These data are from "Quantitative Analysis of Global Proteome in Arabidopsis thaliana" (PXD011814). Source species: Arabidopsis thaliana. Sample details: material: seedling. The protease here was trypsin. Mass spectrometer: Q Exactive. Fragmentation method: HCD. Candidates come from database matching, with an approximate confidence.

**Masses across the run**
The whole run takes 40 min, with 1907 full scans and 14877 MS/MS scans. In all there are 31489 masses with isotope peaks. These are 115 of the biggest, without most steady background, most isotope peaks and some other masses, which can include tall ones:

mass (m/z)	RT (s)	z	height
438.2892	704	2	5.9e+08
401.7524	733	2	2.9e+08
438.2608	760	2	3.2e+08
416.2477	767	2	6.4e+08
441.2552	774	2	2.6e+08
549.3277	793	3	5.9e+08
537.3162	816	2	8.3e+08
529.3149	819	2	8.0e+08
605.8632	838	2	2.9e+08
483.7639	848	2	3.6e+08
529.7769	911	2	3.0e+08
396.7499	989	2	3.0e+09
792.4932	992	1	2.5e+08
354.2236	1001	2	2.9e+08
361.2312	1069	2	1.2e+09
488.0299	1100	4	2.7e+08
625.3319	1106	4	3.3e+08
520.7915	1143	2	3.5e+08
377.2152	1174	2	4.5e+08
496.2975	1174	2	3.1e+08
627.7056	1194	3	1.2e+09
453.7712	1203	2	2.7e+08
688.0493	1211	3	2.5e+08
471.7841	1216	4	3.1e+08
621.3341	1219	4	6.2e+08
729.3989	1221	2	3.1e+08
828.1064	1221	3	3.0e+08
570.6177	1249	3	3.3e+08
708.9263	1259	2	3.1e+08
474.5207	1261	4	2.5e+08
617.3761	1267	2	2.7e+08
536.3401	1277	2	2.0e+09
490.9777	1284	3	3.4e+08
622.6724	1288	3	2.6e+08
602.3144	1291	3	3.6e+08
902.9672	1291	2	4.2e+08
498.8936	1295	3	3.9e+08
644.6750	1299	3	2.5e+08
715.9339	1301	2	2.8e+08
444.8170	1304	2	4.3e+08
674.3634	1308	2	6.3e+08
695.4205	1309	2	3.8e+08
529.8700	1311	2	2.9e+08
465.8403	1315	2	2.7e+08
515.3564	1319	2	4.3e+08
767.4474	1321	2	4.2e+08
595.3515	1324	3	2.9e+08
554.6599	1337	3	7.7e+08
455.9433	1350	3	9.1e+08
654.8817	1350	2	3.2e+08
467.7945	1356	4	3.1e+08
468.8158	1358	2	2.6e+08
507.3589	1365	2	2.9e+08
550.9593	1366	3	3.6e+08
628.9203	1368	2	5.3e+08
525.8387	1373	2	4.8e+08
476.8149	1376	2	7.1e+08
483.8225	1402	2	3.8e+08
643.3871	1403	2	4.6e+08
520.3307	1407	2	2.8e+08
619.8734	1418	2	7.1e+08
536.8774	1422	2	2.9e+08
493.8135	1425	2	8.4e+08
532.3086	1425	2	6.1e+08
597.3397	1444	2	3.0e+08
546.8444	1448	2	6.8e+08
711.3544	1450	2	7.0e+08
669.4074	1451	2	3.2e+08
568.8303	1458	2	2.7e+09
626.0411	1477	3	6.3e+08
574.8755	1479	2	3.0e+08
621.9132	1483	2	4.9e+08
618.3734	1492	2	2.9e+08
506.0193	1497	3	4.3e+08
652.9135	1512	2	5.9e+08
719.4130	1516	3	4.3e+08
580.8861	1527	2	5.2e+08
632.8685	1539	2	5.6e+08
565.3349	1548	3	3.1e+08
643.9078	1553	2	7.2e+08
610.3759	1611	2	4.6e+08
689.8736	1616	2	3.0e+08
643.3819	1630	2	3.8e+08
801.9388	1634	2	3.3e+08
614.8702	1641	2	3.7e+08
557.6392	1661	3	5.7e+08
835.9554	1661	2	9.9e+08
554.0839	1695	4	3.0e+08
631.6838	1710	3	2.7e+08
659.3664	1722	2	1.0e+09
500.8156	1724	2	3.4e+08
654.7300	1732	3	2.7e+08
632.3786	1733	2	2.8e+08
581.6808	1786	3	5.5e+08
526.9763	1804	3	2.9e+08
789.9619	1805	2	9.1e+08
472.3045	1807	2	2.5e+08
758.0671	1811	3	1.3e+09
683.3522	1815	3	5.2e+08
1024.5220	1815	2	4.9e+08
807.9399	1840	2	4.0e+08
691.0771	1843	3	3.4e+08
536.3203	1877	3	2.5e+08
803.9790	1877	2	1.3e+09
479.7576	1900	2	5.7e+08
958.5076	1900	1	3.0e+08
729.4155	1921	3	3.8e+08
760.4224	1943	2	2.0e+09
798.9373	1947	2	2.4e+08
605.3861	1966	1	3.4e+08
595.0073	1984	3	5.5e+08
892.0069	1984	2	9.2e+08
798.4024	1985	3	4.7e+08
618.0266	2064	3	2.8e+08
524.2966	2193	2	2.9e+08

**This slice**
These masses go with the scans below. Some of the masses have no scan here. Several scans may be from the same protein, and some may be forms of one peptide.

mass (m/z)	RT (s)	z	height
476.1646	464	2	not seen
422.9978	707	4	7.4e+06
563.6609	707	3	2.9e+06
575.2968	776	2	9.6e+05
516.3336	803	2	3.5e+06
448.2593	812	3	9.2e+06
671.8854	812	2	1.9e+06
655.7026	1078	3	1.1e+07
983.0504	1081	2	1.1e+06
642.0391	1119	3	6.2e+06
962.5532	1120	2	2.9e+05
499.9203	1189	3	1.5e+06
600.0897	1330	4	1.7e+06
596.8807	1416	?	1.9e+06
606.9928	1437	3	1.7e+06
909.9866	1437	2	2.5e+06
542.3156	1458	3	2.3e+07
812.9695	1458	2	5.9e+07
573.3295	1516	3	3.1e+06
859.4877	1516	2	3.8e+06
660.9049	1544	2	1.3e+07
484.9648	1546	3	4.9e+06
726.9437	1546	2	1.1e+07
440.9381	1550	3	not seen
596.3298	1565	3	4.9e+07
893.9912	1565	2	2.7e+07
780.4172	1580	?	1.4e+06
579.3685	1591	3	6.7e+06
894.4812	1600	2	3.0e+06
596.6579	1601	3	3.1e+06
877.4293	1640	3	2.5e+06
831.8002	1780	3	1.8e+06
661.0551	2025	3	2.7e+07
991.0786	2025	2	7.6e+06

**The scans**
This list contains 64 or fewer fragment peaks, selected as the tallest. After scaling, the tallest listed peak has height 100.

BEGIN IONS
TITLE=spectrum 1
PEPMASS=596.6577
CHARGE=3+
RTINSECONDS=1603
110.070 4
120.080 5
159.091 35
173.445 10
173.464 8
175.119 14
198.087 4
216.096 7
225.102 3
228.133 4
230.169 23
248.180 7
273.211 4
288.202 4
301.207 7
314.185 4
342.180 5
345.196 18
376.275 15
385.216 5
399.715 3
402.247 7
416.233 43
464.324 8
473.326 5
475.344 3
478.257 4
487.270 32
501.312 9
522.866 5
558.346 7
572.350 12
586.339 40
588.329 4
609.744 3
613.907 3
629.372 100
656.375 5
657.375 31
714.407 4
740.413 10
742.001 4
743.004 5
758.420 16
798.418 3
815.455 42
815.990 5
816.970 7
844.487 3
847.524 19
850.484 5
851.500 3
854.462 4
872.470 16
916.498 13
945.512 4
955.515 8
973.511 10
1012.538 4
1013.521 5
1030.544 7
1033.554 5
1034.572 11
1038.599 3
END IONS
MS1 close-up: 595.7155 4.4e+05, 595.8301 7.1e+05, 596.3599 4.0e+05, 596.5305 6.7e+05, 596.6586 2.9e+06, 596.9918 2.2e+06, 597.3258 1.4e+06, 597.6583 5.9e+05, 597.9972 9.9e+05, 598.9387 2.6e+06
Marked peaks:
y1 175.119
y2 288.202
y3 402.247
y4 501.312
y5 572.350
y6 629.372
y7 815.455
y8 916.498
y9 1030.544
b1 301.207
b2 416.233
b3 487.270
b4 586.339
b5 657.375
b6 758.420
b7 872.470
b8 973.511
y3-17 385.216
y7-17 798.418
y7-17^2 399.715
y9-18 1012.538
y9-17 1013.521
b6-18 740.413
b7-18 854.462
a1 273.211
a4 558.346
a8 945.512
internal TN-18 198.087
internal TN 216.096
internal NL 228.133
Imm-W 159.091
tag ion 230.169
Ranking:
1) [TMT6plex]-AN[Deamidated]AVATNTWGAVNLR, 99%
From: TRAF-like family protein (At5g26280, A0A1P8BA53)

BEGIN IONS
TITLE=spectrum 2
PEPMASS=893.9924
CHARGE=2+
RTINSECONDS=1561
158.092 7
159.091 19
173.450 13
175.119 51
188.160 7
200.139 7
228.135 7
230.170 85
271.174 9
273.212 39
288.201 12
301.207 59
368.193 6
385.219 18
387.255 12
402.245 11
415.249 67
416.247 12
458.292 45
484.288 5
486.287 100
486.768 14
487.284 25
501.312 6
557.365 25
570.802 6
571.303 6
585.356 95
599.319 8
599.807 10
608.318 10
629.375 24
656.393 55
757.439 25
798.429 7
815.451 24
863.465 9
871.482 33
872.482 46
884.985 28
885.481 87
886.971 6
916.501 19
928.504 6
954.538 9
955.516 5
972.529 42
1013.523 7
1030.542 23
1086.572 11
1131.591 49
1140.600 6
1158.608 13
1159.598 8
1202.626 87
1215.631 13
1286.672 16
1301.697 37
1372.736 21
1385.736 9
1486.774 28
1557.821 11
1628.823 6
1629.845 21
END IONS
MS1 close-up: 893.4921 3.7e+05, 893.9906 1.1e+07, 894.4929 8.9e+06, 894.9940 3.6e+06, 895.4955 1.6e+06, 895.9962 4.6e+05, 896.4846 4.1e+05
Relative to scan 1, this peptide measures about 0.98 Da lighter. The peaks in common include that scan's y1, y2, y3, y4, y6, y7, y8 and y9. Moved by the same mass: scan 1's b2 to 415.249, b3 to 486.287, b4 to 585.356, b5 to 656.393, b6 to 757.439.
Marked peaks:
y1 175.119
y2 288.201
y3 402.245
y4 501.312
y6 629.375
y7 815.451
y8 916.501
y9 1030.542
y10 1131.591
y11 1202.626
y12 1301.697
y13 1372.736
y14 1486.774
b1 301.207
b2 415.249
b3 486.287
b4 585.356
b5 656.393
b6 757.439
b7 871.482
b8 972.529
b9 1158.608
b10 1215.631
b11 1286.672
b12 1385.736
y1-17 158.092
y2-17 271.174
y3-17 385.219
y4-17 484.288
y7-17 798.429
y9-17 1013.523
b9-18 1140.600
a1 273.212
a2 387.255
a3 458.292
precursor-18^2 884.985
precursor-17^2 885.481
internal NL-28 200.139
internal NL 228.135
Imm-W 159.091
tag ion 230.170
Ranking:
1) [TMT6plex]-ANAVATNTWGAVNLR, 99%
From: TRAF-like family protein (At5g26280, A0A1P8BA53)

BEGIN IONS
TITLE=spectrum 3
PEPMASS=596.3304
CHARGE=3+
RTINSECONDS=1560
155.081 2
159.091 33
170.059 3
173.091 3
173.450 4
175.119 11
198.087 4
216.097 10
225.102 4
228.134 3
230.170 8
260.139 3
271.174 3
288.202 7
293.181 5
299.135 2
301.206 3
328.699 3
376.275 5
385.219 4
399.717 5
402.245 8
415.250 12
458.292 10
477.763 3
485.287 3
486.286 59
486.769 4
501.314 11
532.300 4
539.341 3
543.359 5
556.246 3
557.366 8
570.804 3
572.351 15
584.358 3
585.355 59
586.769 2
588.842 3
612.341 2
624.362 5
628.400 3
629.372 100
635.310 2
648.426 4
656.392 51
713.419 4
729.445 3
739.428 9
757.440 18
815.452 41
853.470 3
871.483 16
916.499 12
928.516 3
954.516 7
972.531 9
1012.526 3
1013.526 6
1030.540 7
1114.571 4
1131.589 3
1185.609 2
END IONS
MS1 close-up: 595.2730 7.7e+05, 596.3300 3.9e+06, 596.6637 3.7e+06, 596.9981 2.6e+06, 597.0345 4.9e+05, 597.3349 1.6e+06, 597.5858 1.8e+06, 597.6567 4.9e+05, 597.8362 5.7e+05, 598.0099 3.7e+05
The same neutral mass as scan 2, at another charge and at about the same time. Shared peaks include scan 2's y2, y3, y4, y6, y7, y8, y9 and y10.
Marked peaks:
y1 175.119
y2 288.202
y3 402.245
y4 501.314
y5 572.351
y6 629.372
y7 815.452
y8 916.499
y9 1030.540
y10 1131.589
b1 301.206
b2 415.250
b3 486.286
b4 585.355
b5 656.392
b6 757.440
b7 871.483
b8 972.531
y2-17 271.174
y3-17 385.219
y6-17 612.341
y7-17^2 399.717
y9-18 1012.526
y10-17 1114.571
y11-17 1185.609
b6-18 739.428
b7-18 853.470
b8-18 954.516
a3 458.292
a5 628.400
a6 729.445
internal AT-18 155.081
internal AT 173.091
internal TN-18 198.087
internal TN 216.097
internal NL 228.134
Imm-W 159.091
tag ion 230.170
Ranking:
1) [TMT6plex]-ANAVATNTWGAVNLR, 99%
From: TRAF-like family protein (At5g26280, A0A1P8BA53)

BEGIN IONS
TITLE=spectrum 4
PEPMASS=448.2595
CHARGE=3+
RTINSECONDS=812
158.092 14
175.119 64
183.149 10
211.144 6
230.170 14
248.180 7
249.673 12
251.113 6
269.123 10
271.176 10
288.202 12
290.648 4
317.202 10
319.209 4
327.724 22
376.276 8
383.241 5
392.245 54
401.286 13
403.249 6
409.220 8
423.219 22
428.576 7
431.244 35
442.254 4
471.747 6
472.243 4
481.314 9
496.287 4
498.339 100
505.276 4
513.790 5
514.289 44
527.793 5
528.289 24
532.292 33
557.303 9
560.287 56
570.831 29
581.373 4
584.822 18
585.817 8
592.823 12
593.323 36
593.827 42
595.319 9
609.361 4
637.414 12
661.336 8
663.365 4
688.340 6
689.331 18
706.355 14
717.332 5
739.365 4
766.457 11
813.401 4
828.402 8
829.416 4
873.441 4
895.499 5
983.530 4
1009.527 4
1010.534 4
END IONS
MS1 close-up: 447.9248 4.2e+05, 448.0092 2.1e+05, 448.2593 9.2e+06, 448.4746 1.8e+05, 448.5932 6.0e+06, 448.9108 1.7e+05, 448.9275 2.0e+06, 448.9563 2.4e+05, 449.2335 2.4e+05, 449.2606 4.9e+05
Marked peaks:
y1 175.119
y2 288.202
y3 401.286
y4 498.339
y4^2 249.673
y5^2 327.724
y6^2 392.245
y8^2 513.790
b1 317.202
b2 431.244
b3 560.287
b4 689.331
b5^2 423.219
b6^2 471.747
b7^2 528.289
y1-17 158.092
y2-17 271.176
y4-17 481.314
y5-17 637.414
y5-17^2 319.209
y6-17 766.457
y6-18^2 383.241
y7-17 895.499
y8-17^2 505.276
b5-17 828.402
a2 403.249
a3 532.292
a4 661.336
precursor-18^3 442.254
internal PI-28 183.149
internal PI 211.144
internal ERPI 496.287
tag ion 230.170
Ranking:
1) [TMT6plex]-SNEERPILR, 99%
From: DNA-directed RNA polymerase subunit beta (At4g30845, A8MR80)

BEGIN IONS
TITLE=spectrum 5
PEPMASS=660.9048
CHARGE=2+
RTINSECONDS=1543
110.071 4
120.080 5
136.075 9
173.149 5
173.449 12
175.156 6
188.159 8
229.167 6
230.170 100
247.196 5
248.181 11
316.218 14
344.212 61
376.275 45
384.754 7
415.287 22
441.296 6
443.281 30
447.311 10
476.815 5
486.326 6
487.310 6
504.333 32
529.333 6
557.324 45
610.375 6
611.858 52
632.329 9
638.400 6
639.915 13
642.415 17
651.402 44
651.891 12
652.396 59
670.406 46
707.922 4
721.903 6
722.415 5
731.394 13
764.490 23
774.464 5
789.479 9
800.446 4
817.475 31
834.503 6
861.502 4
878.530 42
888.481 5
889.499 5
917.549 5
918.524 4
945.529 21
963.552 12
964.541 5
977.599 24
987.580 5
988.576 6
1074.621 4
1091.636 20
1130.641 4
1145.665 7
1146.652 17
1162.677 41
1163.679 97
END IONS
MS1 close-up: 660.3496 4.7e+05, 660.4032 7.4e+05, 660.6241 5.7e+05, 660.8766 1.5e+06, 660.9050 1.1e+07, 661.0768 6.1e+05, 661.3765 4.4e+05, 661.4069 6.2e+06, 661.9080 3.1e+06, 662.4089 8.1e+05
Marked peaks:
y1 376.275
y2 504.333
y3 651.402
y4 764.490
y5 878.530
y6 977.599
b1 344.212
b2 443.281
b3 557.324
b4 670.406
b5 817.475
b6 945.529
y2-18 486.326
y2-17 487.310
y5-17 861.502
b5-17 800.446
a1 316.218
a2 415.287
a3 529.333
a4 642.415
a5 789.479
precursor-17^2 652.396
Imm-F 120.080
tag ion 230.170
Ranking:
1) [TMT6plex]-NVNLFQK[TMT6plex], 99%
From: Protease Do-like 5, chloroplastic (DEGP5, Q9SEL7)

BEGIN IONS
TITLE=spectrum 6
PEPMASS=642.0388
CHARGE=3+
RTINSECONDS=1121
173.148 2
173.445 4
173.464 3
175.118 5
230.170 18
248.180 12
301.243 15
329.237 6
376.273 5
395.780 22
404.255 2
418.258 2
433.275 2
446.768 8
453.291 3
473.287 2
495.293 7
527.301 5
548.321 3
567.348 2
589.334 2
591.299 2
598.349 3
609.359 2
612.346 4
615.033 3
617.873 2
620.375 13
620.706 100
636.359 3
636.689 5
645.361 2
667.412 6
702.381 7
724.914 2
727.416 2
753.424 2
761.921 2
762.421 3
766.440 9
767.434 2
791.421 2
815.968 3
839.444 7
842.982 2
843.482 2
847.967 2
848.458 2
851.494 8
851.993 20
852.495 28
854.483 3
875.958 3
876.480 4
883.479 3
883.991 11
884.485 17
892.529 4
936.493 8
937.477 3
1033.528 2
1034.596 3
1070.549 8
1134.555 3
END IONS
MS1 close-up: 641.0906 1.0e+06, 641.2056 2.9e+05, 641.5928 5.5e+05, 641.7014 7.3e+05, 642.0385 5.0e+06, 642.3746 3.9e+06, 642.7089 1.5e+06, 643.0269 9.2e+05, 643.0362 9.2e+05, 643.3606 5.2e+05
Marked peaks:
y1 376.273
y3^2 395.780
y4^2 453.291
y6^2 567.348
y7^2 617.873
y8^2 667.412
y9^2 724.914
b1 329.237
b3 591.299
b5 791.421
b8 1134.555
y7-17^2 609.359
b3-64 527.301
b5-64 727.416
b8-64 1070.549
a1 301.243
precursor-64^3 620.706
precursor-17^3 636.359
tag ion 230.170
precursor-17^3 M+1 636.689
Ranking:
1) [TMT6plex]-VM[Oxidation]DVTVEDGK[TMT6plex]K[TMT6plex], 99%
From: D-amino-acid transaminase, chloroplastic (DAAT, Q8L493)

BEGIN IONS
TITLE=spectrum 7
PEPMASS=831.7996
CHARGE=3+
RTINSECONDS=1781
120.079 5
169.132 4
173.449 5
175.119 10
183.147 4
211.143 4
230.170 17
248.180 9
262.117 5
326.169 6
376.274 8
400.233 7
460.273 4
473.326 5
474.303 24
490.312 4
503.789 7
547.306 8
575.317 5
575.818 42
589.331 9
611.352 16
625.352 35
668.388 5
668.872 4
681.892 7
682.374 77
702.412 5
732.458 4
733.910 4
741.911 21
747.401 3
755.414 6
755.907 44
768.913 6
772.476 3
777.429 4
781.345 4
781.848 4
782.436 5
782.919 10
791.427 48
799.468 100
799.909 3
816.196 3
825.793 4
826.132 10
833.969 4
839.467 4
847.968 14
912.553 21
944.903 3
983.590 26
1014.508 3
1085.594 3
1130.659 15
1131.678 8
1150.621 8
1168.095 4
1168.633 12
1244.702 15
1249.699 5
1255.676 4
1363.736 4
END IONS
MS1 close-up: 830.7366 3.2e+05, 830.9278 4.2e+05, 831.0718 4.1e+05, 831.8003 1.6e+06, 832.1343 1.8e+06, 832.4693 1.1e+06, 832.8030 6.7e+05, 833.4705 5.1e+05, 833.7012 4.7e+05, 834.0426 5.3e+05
Marked peaks:
y1 175.119
y4 474.303
y5 589.331
y6 702.412
y7 799.468
y7^2 400.233
y8 912.553
y9 983.590
y10 1130.659
y11 1244.702
b5^2 460.273
b6^2 503.789
b7^2 547.306
b8 1150.621
b8^2 575.818
b9 1249.699
b9^2 625.352
b10 1363.736
b10^2 682.374
b11^2 755.907
b12^2 791.427
b13^2 847.968
y7-17 782.436
b11-17^2 747.401
b12-17^2 782.919
precursor-18^3 825.793
precursor-17^3 826.132
internal IP-28 183.147
internal IP 211.143
internal NF 262.117
internal PID 326.169
Imm-F 120.079
tag ion 230.170
Ranking:
1) [TMT6plex]-K[TMT6plex]GSGMSSGVNFAIPIDTVVR, 99%
From: Protease Do-like 5, chloroplastic (DEGP5, Q9SEL7)

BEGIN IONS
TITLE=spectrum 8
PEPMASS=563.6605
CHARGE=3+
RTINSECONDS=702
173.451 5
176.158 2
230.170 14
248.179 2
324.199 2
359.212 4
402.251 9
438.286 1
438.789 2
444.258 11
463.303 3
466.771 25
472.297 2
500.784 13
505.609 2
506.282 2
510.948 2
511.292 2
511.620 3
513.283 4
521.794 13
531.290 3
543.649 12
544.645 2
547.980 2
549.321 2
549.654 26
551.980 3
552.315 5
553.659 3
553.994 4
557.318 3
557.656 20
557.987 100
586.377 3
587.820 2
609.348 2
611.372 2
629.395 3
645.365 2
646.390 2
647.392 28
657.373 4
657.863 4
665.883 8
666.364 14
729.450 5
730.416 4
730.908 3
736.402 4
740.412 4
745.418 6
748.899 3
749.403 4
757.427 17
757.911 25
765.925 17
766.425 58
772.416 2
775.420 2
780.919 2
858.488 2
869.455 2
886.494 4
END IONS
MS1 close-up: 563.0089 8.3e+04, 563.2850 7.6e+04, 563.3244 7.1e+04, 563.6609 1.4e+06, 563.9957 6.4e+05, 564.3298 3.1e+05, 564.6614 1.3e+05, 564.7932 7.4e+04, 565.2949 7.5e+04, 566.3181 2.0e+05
Marked peaks:
y2 463.303
y4 647.392
y4^2 324.199
y5^2 402.251
y6^2 466.771
y7^2 531.290
y8^2 609.348
y9^2 665.883
y9^3 444.258
b1 359.212
b2 472.297
b4 757.427
b5 886.494
b6^2 521.794
y9-17^2 657.373
b3-17 611.372
b4-17 740.412
b5-17 869.455
b6-17^2 513.283
a5 858.488
precursor-18^3 557.656
precursor-17^3 557.987
tag ion 230.170
Ranking:
1) [TMT6plex]-ELREERPSSK[TMT6plex], 99%
From: TRAF-like family protein (At5g26280, A0A1P8BA53)

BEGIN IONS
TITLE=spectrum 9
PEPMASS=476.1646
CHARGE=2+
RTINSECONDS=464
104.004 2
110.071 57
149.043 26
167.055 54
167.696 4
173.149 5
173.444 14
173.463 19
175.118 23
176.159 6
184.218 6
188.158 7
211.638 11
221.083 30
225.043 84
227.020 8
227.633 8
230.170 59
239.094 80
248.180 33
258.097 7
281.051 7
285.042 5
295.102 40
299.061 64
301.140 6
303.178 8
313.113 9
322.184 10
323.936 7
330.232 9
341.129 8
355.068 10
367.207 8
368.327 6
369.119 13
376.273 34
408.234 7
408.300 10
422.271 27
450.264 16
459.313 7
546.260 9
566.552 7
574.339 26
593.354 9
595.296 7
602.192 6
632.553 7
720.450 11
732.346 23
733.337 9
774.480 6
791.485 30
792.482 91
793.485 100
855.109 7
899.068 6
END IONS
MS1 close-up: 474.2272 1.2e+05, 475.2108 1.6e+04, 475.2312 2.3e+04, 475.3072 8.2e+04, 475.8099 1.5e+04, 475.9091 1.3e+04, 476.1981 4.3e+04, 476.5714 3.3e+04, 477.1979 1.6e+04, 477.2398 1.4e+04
Marked peaks: -
Ranking: not identified

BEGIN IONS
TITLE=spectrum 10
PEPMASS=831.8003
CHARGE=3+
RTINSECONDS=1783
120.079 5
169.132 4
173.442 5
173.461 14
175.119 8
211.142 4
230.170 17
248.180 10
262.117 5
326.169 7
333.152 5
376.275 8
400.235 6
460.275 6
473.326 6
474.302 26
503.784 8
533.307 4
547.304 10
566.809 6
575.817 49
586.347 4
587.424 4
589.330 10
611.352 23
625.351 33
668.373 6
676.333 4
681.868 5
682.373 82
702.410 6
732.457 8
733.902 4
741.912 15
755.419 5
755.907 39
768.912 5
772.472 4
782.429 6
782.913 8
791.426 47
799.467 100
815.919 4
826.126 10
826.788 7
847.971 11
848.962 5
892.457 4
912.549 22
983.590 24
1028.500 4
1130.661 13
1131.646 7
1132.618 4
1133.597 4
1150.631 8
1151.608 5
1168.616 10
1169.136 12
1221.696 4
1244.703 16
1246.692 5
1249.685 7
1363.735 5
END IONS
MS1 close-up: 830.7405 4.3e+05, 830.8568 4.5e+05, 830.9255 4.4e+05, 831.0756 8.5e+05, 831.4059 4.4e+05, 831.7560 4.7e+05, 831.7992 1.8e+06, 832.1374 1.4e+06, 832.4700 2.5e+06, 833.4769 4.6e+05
Same precursor as scan 7 and at about the same time. The peaks in common include that scan's y5, y6, y7, y7^2, y8, y9, y10 and y11.
Marked peaks:
y1 175.119
y4 474.302
y5 589.330
y6 702.410
y7 799.467
y7^2 400.235
y8 912.549
y9 983.590
y10 1130.661
y11 1244.703
b1 587.424
b5^2 460.275
b6^2 503.784
b7^2 547.304
b8 1150.631
b8^2 575.817
b9 1249.685
b9^2 625.351
b10 1363.735
b10^2 682.373
b11^2 755.907
b12^2 791.426
b13^2 847.971
y7-17 782.429
b8-18 1132.618
b8-17 1133.597
b8-18^2 566.809
b12-17^2 782.913
b19-17^2 1151.608
a9 1221.696
precursor-17^3 826.126
internal IP 211.142
internal NF 262.117
internal PID 326.169
Imm-F 120.079
tag ion 230.170
Ranking:
1) [TMT6plex]-K[TMT6plex]GSGMSSGVNFAIPIDTVVR, 99%
From: Protease Do-like 5, chloroplastic (DEGP5, Q9SEL7)

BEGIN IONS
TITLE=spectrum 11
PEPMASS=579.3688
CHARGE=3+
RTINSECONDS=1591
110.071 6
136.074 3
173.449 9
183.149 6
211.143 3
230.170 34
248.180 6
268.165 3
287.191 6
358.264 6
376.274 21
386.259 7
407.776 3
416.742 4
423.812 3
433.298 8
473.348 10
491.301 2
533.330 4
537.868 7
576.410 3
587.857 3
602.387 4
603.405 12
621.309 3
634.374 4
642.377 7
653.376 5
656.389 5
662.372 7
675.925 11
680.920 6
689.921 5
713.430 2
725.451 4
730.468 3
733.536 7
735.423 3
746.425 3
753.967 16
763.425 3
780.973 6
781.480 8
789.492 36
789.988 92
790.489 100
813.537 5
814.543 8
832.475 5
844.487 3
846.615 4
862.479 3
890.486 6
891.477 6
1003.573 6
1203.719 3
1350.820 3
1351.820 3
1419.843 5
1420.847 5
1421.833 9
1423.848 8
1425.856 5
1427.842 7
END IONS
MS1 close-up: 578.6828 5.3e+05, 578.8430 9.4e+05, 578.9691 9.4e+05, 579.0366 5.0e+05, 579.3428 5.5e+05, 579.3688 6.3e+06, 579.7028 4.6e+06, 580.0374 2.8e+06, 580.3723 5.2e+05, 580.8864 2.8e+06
Marked peaks:
y1 376.274
y2 733.536
y3 846.615
y3^2 423.812
y4^2 473.348
y5^2 537.868
y6^2 602.387
y7 1350.820
y7^2 675.925
y8^2 725.451
b1 287.191
b2 386.259
b3 533.330
b4 662.372
b6 890.486
b7 1003.573
b8^2 680.920
a2 358.264
a4 634.374
tag ion 230.170
y7 M+1 1351.820
Ranking:
1) [TMT6plex]-GVFEEVIK[TMT6plex]K[TMT6plex], 99%
From: Tetratricopeptide repeat (TPR)-like superfamily protein (AN1_LOCUS497, A0A654E862)

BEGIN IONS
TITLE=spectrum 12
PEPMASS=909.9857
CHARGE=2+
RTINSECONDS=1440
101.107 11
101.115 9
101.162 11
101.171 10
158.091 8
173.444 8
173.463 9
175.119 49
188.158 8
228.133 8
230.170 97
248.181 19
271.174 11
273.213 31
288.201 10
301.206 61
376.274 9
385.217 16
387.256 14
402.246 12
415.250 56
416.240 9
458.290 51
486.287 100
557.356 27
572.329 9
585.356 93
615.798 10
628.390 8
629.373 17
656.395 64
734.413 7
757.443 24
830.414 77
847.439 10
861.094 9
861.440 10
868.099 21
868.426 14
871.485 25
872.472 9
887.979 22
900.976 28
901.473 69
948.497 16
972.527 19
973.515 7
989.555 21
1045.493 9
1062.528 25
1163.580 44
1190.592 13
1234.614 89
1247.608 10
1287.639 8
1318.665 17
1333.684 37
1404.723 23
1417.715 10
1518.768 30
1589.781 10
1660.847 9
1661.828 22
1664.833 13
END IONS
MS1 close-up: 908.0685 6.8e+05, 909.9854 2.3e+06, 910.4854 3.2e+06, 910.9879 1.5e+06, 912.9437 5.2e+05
Against scan 2, this peptide measures about 31.99 Da heavier. The peaks in common include scan 2's b5, b6, b7, b8, y1, y2, y3 and y6. Moved by the same mass: scan 2's b9 to 1190.592, b10 to 1247.608, b11 to 1318.665, b12 to 1417.715, y7 to 847.439.
Marked peaks:
y1 175.119
y2 288.201
y3 402.246
y6 629.373
y7 847.439
y8 948.497
y9 1062.528
y10 1163.580
y11 1234.614
y12 1333.684
y13 1404.723
y14 1518.768
b1 301.206
b2 415.250
b3 486.287
b4 585.356
b5 656.395
b6 757.443
b7 871.485
b8 972.527
b9 1190.592
b10 1247.608
b11 1318.665
b12 1417.715
y1-17 158.091
y2-17 271.174
y3-17 385.217
y7-17 830.414
y9-17 1045.493
a1 273.213
a2 387.256
a3 458.290
a4 557.356
precursor-18^2 900.976
precursor-17^2 901.473
internal NL 228.133
tag ion 230.170
Ranking:
1) [TMT6plex]-ANAVATNTW[Dioxidation]GAVNLR, 90%
From: TRAF-like family protein (At5g26280, A0A1P8BA53)

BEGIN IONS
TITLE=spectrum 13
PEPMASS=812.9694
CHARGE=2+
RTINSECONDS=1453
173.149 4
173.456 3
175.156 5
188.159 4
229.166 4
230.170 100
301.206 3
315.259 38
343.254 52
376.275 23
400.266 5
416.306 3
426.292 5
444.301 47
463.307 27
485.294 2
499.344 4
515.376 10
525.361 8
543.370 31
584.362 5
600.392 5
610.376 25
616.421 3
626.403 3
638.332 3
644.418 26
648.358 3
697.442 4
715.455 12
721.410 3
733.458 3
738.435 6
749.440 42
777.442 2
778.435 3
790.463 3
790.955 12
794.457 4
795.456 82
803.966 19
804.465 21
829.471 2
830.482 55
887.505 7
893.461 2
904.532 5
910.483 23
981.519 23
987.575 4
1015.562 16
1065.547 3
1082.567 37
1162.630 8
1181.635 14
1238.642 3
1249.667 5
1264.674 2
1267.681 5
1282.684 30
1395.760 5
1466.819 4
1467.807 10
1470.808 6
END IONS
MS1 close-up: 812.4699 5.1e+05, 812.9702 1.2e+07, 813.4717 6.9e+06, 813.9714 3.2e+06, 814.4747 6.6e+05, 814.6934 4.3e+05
Marked peaks:
y1 376.275
y2 463.307
y3 610.376
y4 738.435
y5 795.456
y6 910.483
y7 981.519
y8 1082.567
y9 1181.635
y10 1282.684
b1 343.254
b2 444.301
b3 543.370
b4 644.418
b5 715.455
b6 830.482
b7 887.505
b8 1015.562
b9 1162.630
b10 1249.667
y4-17 721.410
y5-18 777.442
y5-17 778.435
y6-17 893.461
y8-17 1065.547
y10-18 1264.674
b2-18 426.292
b3-18 525.361
b4-18 626.403
b5-18 697.442
a1 315.259
a2 416.306
a3 515.376
a4 616.421
precursor-18^2 803.966
tag ion 230.170
precursor-18^2 M+1 804.465
Ranking:
1) [TMT6plex]-ITVTADGQFSK[TMT6plex], 99%
From: Large ribosomal subunit protein eL22z (RPL22B, Q9M9W1) (or a close relative)

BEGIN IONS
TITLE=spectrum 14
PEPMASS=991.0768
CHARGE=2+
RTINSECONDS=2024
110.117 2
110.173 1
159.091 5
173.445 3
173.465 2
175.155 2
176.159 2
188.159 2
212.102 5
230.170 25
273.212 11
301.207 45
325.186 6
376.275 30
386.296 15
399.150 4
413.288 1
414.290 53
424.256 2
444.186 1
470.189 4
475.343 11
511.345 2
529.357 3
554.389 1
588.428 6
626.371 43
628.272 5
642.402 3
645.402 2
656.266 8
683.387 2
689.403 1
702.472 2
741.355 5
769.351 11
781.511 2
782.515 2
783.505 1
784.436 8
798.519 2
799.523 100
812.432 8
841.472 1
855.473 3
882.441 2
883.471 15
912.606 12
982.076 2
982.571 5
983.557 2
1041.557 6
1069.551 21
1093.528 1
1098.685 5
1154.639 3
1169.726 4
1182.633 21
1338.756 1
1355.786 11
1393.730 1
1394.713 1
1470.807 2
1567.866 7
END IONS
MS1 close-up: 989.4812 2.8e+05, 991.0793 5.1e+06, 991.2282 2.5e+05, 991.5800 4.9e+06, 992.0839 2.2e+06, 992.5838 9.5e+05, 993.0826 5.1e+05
Marked peaks:
y1 376.275
y2 475.343
y3 588.428
y4 702.472
y5 799.523
y6 912.606
y7 1098.685
y8 1169.726
y10 1355.786
y11 1470.807
y12 1567.866
y12^2 784.436
b1 301.207
b2 414.290
b3 511.345
b4 626.371
b5 683.387
b6 812.432
b7 883.471
b8 1069.551
b9 1182.633
b11 1393.730
y10-17 1338.756
a1 273.212
a2 386.296
a7 855.473
a8 1041.557
a9 1154.639
precursor-18^2 982.076
precursor-17^2 982.571
internal PN 212.102
internal IPN 325.186
internal PN[Deamidated]GE 399.150
internal PNLV 424.256
internal GEAW 444.186
internal PN[Deamidated]GEA 470.189
internal PN[Deamidated]GEAW 656.266
Imm-W 159.091
tag ion 230.170
Ranking:
1) [TMT6plex]-ALPN[Deamidated]GEAWIPNLVK[TMT6plex], 99%
From: Translocase of chloroplast 33, chloroplastic (TOC33, O23680)

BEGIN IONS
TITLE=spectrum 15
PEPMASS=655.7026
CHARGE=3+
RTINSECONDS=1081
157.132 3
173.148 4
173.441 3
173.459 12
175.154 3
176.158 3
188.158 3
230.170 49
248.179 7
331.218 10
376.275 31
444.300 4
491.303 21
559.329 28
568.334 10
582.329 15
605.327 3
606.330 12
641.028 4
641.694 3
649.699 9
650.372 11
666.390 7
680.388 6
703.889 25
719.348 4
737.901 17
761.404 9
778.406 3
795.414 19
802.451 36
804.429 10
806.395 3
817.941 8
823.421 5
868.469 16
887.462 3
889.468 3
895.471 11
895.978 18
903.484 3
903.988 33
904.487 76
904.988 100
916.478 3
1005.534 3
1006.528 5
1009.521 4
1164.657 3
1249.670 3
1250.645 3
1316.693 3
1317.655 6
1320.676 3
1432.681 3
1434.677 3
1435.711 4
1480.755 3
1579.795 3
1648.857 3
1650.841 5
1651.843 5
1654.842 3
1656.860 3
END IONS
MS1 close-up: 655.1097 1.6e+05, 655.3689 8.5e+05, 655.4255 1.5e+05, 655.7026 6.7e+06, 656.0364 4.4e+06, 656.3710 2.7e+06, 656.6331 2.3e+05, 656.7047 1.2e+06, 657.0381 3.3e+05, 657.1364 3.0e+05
Marked peaks:
y1 376.275
y2 491.303
y3 606.330
y5 802.451
y8^2 703.889
y9^2 761.404
y10^2 817.941
b1 331.218
b2 444.300
b3 559.329
b5 806.395
b6^2 582.329
b8^2 680.388
b9^2 737.901
b10^2 795.414
precursor-18^3 649.699
internal C[Carbamidomethyl]SK[TMT6plex] 605.327
tag ion 230.170
Ranking:
1) [TMT6plex]-TIDC[Carbamidomethyl]SK[TMT6plex]PVDDK[TMT6plex], 99%
From: Large ribosomal subunit protein eL22z (RPL22B, Q9M9W1) (or a close relative)

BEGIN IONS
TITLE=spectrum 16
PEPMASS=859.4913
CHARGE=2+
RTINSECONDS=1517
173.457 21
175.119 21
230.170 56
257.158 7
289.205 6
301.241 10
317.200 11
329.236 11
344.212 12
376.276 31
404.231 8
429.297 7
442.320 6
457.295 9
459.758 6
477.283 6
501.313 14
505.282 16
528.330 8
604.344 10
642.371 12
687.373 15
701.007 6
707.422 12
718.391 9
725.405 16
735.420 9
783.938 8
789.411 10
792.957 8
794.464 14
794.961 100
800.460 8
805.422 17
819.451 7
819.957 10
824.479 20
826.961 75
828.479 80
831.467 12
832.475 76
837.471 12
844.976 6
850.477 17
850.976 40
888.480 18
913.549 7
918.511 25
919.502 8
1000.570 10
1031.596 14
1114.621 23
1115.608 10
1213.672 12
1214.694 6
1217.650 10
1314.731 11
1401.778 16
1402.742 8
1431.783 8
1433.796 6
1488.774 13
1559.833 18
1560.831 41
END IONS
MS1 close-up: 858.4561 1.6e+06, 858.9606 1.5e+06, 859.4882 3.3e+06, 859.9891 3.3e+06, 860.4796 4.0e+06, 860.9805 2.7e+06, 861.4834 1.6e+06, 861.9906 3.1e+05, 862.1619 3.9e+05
Marked peaks:
y1 175.119
y4 501.313
y6 687.373
y7 800.460
y8 913.549
y9 1000.570
y10 1114.621
y11 1213.672
y12 1314.731
y13 1401.778
b1 317.200
b2 404.231
b3 505.282
b4 604.344
b5 718.391
b6 805.422
b7 918.511
b8 1031.596
b10 1217.650
y2-17 257.158
a1 289.205
a3 477.283
precursor-18^2 850.477
precursor-17^2 850.976
tag ion 230.170
Ranking:
1) [TMT6plex]-SSTVNSLIGEQVVR, 90%
From: Translocase of chloroplast 33, chloroplastic (TOC33, O23680)
Probably co-isolated: [TMT6plex]-NIANM[Oxidation]VPPFDK[TMT6plex] (2+, m/z 860.48): y1 376.276, b2 457.295, b3 528.330, b4 642.371, y4 735.420, b5 789.411, y5 832.475, b6 888.480

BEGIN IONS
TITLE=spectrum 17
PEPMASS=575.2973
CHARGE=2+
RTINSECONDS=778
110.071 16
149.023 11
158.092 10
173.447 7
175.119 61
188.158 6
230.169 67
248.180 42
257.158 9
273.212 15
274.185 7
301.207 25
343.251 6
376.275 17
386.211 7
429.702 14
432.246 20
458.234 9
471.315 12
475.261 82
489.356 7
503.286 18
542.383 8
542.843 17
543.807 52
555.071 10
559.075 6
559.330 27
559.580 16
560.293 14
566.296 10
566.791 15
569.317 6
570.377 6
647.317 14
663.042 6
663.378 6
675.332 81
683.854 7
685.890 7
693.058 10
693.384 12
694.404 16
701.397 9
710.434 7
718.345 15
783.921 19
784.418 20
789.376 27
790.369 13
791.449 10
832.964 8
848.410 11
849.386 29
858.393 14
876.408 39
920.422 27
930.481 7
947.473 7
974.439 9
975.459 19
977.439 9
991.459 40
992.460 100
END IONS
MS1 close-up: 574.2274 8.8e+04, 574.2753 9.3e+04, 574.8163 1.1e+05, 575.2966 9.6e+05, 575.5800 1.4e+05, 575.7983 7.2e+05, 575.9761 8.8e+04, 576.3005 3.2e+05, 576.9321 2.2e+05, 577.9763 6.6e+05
Marked peaks:
y1 175.119
y2 274.185
y4 475.261
y6 647.317
y7 718.345
y8 849.386
b1 301.207
b2 432.246
b3 503.286
b5 675.332
b6 789.376
b7 876.408
y1-17 158.092
y2-17 257.158
y4-17 458.234
b7-18 858.393
a1 273.212
a7 848.410
precursor-18^2 566.296
tag ion 230.169
Ranking:
1) [TMT6plex]-AMAGDNSVR, 99%
From: Gamma-tubulin complex component 2 (GCP2, Q9C5H9)

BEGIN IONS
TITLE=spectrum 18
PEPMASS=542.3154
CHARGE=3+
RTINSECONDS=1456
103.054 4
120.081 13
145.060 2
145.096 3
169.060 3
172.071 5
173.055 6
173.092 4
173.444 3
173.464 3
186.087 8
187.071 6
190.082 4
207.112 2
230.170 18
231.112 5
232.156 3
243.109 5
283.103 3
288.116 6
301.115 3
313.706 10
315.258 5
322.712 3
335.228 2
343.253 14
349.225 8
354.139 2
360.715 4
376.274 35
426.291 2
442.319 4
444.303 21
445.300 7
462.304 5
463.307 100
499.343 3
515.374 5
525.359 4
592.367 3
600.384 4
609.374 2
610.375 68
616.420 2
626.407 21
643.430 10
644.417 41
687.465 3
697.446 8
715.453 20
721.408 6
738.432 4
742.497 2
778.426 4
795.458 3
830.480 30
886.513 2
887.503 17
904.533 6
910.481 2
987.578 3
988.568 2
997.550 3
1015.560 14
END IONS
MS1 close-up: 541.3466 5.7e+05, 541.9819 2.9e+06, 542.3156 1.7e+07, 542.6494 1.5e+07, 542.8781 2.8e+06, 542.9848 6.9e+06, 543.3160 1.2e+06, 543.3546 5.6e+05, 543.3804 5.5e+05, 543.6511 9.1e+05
The same neutral mass as scan 13, at another charge and at about the same time. Recurring here: scan 13's b7, b8, y1, y2, y3, y4, y5 and y6.
Marked peaks:
y1 376.274
y2 463.307
y2^2 232.156
y3 610.375
y4 738.432
y5 795.458
y6 910.481
b1 343.253
b2 444.303
b4 644.417
b5 715.453
b6 830.480
b7 887.503
b8 1015.560
y2-18 445.300
y3-18 592.367
y4-17 721.408
y4-18^2 360.715
y5-17 778.426
b2-18 426.291
b3-18 525.359
b4-18 626.407
b5-18 697.446
b8-18 997.550
a1 315.258
a3 515.374
a4 616.420
internal DG-28 145.060
internal TA-28 145.096
internal DG 173.055
internal TA 173.092
internal GQ 186.087
internal AD 187.071
internal TAD 288.116
internal DGQ 301.115
Imm-F 120.081
tag ion 230.170
Ranking:
1) [TMT6plex]-ITVTADGQFSK[TMT6plex], 99%
From: Large ribosomal subunit protein eL22z (RPL22B, Q9M9W1) (or a close relative)

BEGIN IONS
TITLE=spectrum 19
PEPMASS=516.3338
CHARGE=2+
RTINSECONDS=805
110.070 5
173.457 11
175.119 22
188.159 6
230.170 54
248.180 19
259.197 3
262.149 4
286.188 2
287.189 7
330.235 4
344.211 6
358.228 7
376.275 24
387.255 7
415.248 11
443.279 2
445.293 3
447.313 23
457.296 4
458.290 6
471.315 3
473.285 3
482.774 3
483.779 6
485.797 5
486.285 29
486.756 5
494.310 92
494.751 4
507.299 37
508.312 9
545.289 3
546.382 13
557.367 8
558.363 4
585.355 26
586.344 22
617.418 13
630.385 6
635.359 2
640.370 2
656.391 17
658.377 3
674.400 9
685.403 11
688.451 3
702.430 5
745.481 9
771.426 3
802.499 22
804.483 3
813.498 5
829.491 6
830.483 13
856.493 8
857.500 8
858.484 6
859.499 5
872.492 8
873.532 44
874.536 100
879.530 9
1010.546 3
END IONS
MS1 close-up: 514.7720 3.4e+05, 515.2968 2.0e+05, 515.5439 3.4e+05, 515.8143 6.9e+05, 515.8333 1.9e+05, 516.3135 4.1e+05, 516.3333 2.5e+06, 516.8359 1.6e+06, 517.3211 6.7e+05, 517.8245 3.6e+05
Marked peaks:
y1 376.275
y2 447.313
y3 546.382
y4 617.418
y5 688.451
y6 745.481
b1 287.189
b2 344.211
b3 415.248
b4 486.285
b5 585.355
b6 656.391
a1 259.197
a3 387.255
a4 458.290
tag ion 230.170
Ranking:
1) [TMT6plex]-GGAAVAK[TMT6plex], 99%
From: Large ribosomal subunit protein eL22z (RPL22B, Q9M9W1)

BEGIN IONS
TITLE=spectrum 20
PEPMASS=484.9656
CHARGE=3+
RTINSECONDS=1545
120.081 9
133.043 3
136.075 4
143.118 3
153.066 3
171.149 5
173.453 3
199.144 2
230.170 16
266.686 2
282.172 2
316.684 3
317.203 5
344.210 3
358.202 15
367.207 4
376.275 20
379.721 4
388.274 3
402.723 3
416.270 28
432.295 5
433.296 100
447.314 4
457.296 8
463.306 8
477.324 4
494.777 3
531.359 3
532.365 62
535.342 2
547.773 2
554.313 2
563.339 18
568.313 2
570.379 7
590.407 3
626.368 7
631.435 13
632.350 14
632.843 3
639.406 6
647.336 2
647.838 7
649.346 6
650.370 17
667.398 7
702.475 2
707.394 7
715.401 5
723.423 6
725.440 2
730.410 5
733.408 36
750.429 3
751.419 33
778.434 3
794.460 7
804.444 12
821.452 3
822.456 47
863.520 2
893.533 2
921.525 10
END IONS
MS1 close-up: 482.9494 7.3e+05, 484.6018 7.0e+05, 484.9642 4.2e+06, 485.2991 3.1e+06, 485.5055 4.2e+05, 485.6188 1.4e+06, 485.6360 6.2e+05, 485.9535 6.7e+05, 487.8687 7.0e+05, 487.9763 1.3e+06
Marked peaks:
y1 376.275
y2 433.296
y3 532.365
y3^2 266.686
y4 631.435
y5 702.475
b1 317.203
b2 416.270
b3 563.339
b4 650.370
b5 751.419
b6 822.456
b7 921.525
b5-18 733.408
b6-18 804.444
a2 388.274
a3 535.342
a5 723.423
a6 794.460
a7 893.533
internal VV-28 171.149
internal VV 199.144
Imm-F 120.081
tag ion 230.170
Ranking:
1) [TMT6plex]-SVFSTAVVGK[TMT6plex], 99%
From: thiohydroximate-O-sulfate sulfate/sulfur-lyase (nitrile-forming) (AT9943_LOCUS10409, A0A7G2EIY8)
Probably co-isolated: [TMT6plex]-NLIC[Carbamidomethyl]VYSK[TMT6plex] (3+, m/z 485.62): b2 457.296, y2 463.306, b3 570.379, y3 626.368, y4 725.440, b4 730.410

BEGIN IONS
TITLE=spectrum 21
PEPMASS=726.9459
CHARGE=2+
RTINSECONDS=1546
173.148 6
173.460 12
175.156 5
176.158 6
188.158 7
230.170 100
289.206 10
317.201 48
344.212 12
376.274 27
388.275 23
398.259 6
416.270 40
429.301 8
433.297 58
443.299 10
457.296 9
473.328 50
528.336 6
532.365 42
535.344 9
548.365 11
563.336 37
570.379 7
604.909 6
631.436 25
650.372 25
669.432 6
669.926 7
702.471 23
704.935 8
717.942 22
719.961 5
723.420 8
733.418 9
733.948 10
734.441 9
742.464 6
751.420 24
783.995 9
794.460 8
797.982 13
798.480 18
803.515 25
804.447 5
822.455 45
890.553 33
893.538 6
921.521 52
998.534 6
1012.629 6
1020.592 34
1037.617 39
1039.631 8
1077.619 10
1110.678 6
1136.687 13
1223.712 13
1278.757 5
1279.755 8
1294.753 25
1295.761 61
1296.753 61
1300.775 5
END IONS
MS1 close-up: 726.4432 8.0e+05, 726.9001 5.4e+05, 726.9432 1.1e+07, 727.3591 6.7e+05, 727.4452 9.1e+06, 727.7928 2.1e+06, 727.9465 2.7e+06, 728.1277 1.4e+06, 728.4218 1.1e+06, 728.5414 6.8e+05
The same neutral mass as scan 20, in a different charge state and at about the same time. Recurring here: that scan's b5, b6, b7, y1, y2, y3, y4 and y5.
Marked peaks:
y1 376.274
y2 433.297
y3 532.365
y4 631.436
y5 702.471
y6 803.515
y7 890.553
y8 1037.617
y9 1136.687
b1 317.201
b2 416.270
b3 563.336
b4 650.372
b5 751.420
b6 822.455
b7 921.521
b8 1020.592
b9 1077.619
b2-18 398.259
b6-18 804.447
a1 289.206
a2 388.275
a3 535.344
a5 723.420
a6 794.460
precursor-18^2 717.942
tag ion 230.170
Ranking:
1) [TMT6plex]-SVFSTAVVGK[TMT6plex], 99%
From: thiohydroximate-O-sulfate sulfate/sulfur-lyase (nitrile-forming) (AT9943_LOCUS10409, A0A7G2EIY8)

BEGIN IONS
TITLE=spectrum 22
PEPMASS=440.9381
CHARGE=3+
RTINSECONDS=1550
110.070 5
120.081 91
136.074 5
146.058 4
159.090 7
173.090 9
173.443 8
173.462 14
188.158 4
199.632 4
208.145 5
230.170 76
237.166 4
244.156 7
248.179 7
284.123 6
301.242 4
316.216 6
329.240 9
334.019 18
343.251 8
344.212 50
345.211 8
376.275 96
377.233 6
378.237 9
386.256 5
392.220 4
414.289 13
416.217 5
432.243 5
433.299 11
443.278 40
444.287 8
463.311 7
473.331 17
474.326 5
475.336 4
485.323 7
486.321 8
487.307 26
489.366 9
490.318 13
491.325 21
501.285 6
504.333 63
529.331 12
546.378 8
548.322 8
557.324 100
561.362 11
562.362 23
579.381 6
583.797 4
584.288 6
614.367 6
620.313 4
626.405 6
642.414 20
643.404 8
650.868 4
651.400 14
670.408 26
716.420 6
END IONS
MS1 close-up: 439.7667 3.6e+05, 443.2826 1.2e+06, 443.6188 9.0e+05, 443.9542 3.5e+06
The same neutral mass as scan 5, in a different charge state and at about the same time. Recurring here: scan 5's b1, b2, b3, b4, y1, y2 and y3.
Marked peaks:
y1 376.275
y2 504.333
y3 651.400
b1 344.212
b2 443.278
b3 557.324
b4 670.408
y2-18 486.321
y2-17 487.307
y2-17^2 244.156
a1 316.216
a3 529.331
a4 642.414
Imm-F 120.081
tag ion 230.170
Ranking:
1) [TMT6plex]-NVNLFQK[TMT6plex], 98%
From: Protease Do-like 5, chloroplastic (DEGP5, Q9SEL7)

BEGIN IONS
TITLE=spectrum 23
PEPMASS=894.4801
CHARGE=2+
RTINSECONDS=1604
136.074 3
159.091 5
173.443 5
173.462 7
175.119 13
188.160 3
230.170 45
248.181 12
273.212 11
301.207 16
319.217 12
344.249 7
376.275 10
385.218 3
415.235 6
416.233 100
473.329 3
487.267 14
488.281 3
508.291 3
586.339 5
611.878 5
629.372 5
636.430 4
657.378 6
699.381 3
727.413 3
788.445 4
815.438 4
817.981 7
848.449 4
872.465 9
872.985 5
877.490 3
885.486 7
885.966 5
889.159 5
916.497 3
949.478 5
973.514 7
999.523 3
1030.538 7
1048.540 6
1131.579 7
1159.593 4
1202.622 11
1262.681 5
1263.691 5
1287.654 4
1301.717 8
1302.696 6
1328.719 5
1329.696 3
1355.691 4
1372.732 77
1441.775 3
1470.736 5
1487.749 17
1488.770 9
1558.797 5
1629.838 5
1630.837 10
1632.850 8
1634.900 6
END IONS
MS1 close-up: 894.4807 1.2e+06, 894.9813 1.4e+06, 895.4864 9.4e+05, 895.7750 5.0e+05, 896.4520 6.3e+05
Same neutral mass as scan 1, in a different charge state and at about the same time. Recurring here: scan 1's b4, b5, b7, b8, y1, y6, y8 and y9.
Marked peaks:
y1 175.119
y6 629.372
y8 916.497
y9 1030.538
y10 1131.579
y11 1202.622
y13 1372.732
y14 1487.749
b1 301.207
b2 416.233
b3 487.267
b4 586.339
b5 657.378
b7 872.465
b8 973.514
b9 1159.593
b11 1287.654
y3-17 385.218
y14-17 1470.736
a1 273.212
precursor-17^2 885.966
Imm-W 159.091
tag ion 230.170
Ranking:
1) [TMT6plex]-AN[Deamidated]AVATNTWGAVNLR, 99%
From: TRAF-like family protein (At5g26280, A0A1P8BA53)

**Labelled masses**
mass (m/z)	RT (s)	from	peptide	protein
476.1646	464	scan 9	not assigned	-
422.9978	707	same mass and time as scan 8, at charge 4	[TMT6plex]-ELREERPSSK[TMT6plex]	TRAF-like family protein (A0A1P8BA53)
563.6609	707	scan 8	[TMT6plex]-ELREERPSSK[TMT6plex]	TRAF-like family protein (A0A1P8BA53)
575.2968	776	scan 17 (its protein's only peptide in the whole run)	[TMT6plex]-AMAGDNSVR	GCP2 (rests on one peptide)
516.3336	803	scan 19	[TMT6plex]-GGAAVAK[TMT6plex]	RPL22B
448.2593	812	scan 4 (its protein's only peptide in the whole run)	[TMT6plex]-SNEERPILR	DNA-directed RNA polymerase subunit beta (A8MR80) (rests on one peptide)
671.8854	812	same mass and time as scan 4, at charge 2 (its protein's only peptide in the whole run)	[TMT6plex]-SNEERPILR	DNA-directed RNA polymerase subunit beta (A8MR80) (rests on one peptide)
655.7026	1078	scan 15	[TMT6plex]-TIDC[Carbamidomethyl]SK[TMT6plex]PVDDK[TMT6plex]	RPL22B (or a close relative)
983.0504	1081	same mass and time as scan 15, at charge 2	[TMT6plex]-TIDC[Carbamidomethyl]SK[TMT6plex]PVDDK[TMT6plex]	RPL22B (or a close relative)
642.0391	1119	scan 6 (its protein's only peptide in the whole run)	[TMT6plex]-VM[Oxidation]DVTVEDGK[TMT6plex]K[TMT6plex]	DAAT (rests on one peptide)
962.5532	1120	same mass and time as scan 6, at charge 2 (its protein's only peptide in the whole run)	[TMT6plex]-VM[Oxidation]DVTVEDGK[TMT6plex]K[TMT6plex]	DAAT (rests on one peptide)
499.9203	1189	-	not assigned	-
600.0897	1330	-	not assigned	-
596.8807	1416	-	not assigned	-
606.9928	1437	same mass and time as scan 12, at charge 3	[TMT6plex]-ANAVATNTW[Dioxidation]GAVNLR	TRAF-like family protein (A0A1P8BA53)
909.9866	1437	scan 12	[TMT6plex]-ANAVATNTW[Dioxidation]GAVNLR	TRAF-like family protein (A0A1P8BA53)
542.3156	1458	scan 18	[TMT6plex]-ITVTADGQFSK[TMT6plex]	RPL22B (or a close relative)
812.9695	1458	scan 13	[TMT6plex]-ITVTADGQFSK[TMT6plex]	RPL22B (or a close relative)
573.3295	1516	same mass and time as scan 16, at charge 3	[TMT6plex]-SSTVNSLIGEQVVR	TOC33
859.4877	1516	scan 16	[TMT6plex]-SSTVNSLIGEQVVR	TOC33
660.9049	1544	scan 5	[TMT6plex]-NVNLFQK[TMT6plex]	DEGP5
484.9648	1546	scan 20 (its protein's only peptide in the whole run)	[TMT6plex]-SVFSTAVVGK[TMT6plex]	thiohydroximate-O-sulfate sulfate/sulfur-lyase (nitrile-forming) (A0A7G2EIY8) (rests on one peptide)
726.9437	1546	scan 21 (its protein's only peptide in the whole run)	[TMT6plex]-SVFSTAVVGK[TMT6plex]	thiohydroximate-O-sulfate sulfate/sulfur-lyase (nitrile-forming) (A0A7G2EIY8) (rests on one peptide)
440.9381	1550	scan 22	[TMT6plex]-NVNLFQK[TMT6plex]	DEGP5
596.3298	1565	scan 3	[TMT6plex]-ANAVATNTWGAVNLR	TRAF-like family protein (A0A1P8BA53)
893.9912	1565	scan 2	[TMT6plex]-ANAVATNTWGAVNLR	TRAF-like family protein (A0A1P8BA53)
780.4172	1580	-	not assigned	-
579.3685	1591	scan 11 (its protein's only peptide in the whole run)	[TMT6plex]-GVFEEVIK[TMT6plex]K[TMT6plex]	Tetratricopeptide repeat (TPR)-like superfamily protein (A0A654E862) (rests on one peptide)
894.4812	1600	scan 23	[TMT6plex]-AN[Deamidated]AVATNTWGAVNLR	TRAF-like family protein (A0A1P8BA53)
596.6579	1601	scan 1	[TMT6plex]-AN[Deamidated]AVATNTWGAVNLR	TRAF-like family protein (A0A1P8BA53)
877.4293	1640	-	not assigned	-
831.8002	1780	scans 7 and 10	[TMT6plex]-K[TMT6plex]GSGMSSGVNFAIPIDTVVR	DEGP5
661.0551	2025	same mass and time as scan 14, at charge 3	[TMT6plex]-ALPN[Deamidated]GEAWIPNLVK[TMT6plex]	TOC33
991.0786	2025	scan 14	[TMT6plex]-ALPN[Deamidated]GEAWIPNLVK[TMT6plex]	TOC33

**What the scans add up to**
- Scans 1, 2, 3, 8, 12 and 23: 2 peptides of TRAF-like family protein (At5g26280, A0A1P8BA53). These scans cover residues 72-81 and 288-302 of its 369 residues.
- Scans 5, 7, 10 and 22: 2 peptides of Protease Do-like 5, chloroplastic (DEGP5, Q9SEL7). These scans cover residues 91-97 and 288-307 of its 323 residues.
- Scans 13, 15, 18 and 19: 3 peptides of Large ribosomal subunit protein eL22z (RPL22B, Q9M9W1). These scans cover residues 4-10, 19-29 and 66-76 of its 124 residues. 2 of the peptides could also come from a close relative.
- Scans 14 and 16: 2 peptides of Translocase of chloroplast 33, chloroplastic (TOC33, O23680). These scans cover residues 50-63 and 222-235 of its 297 residues.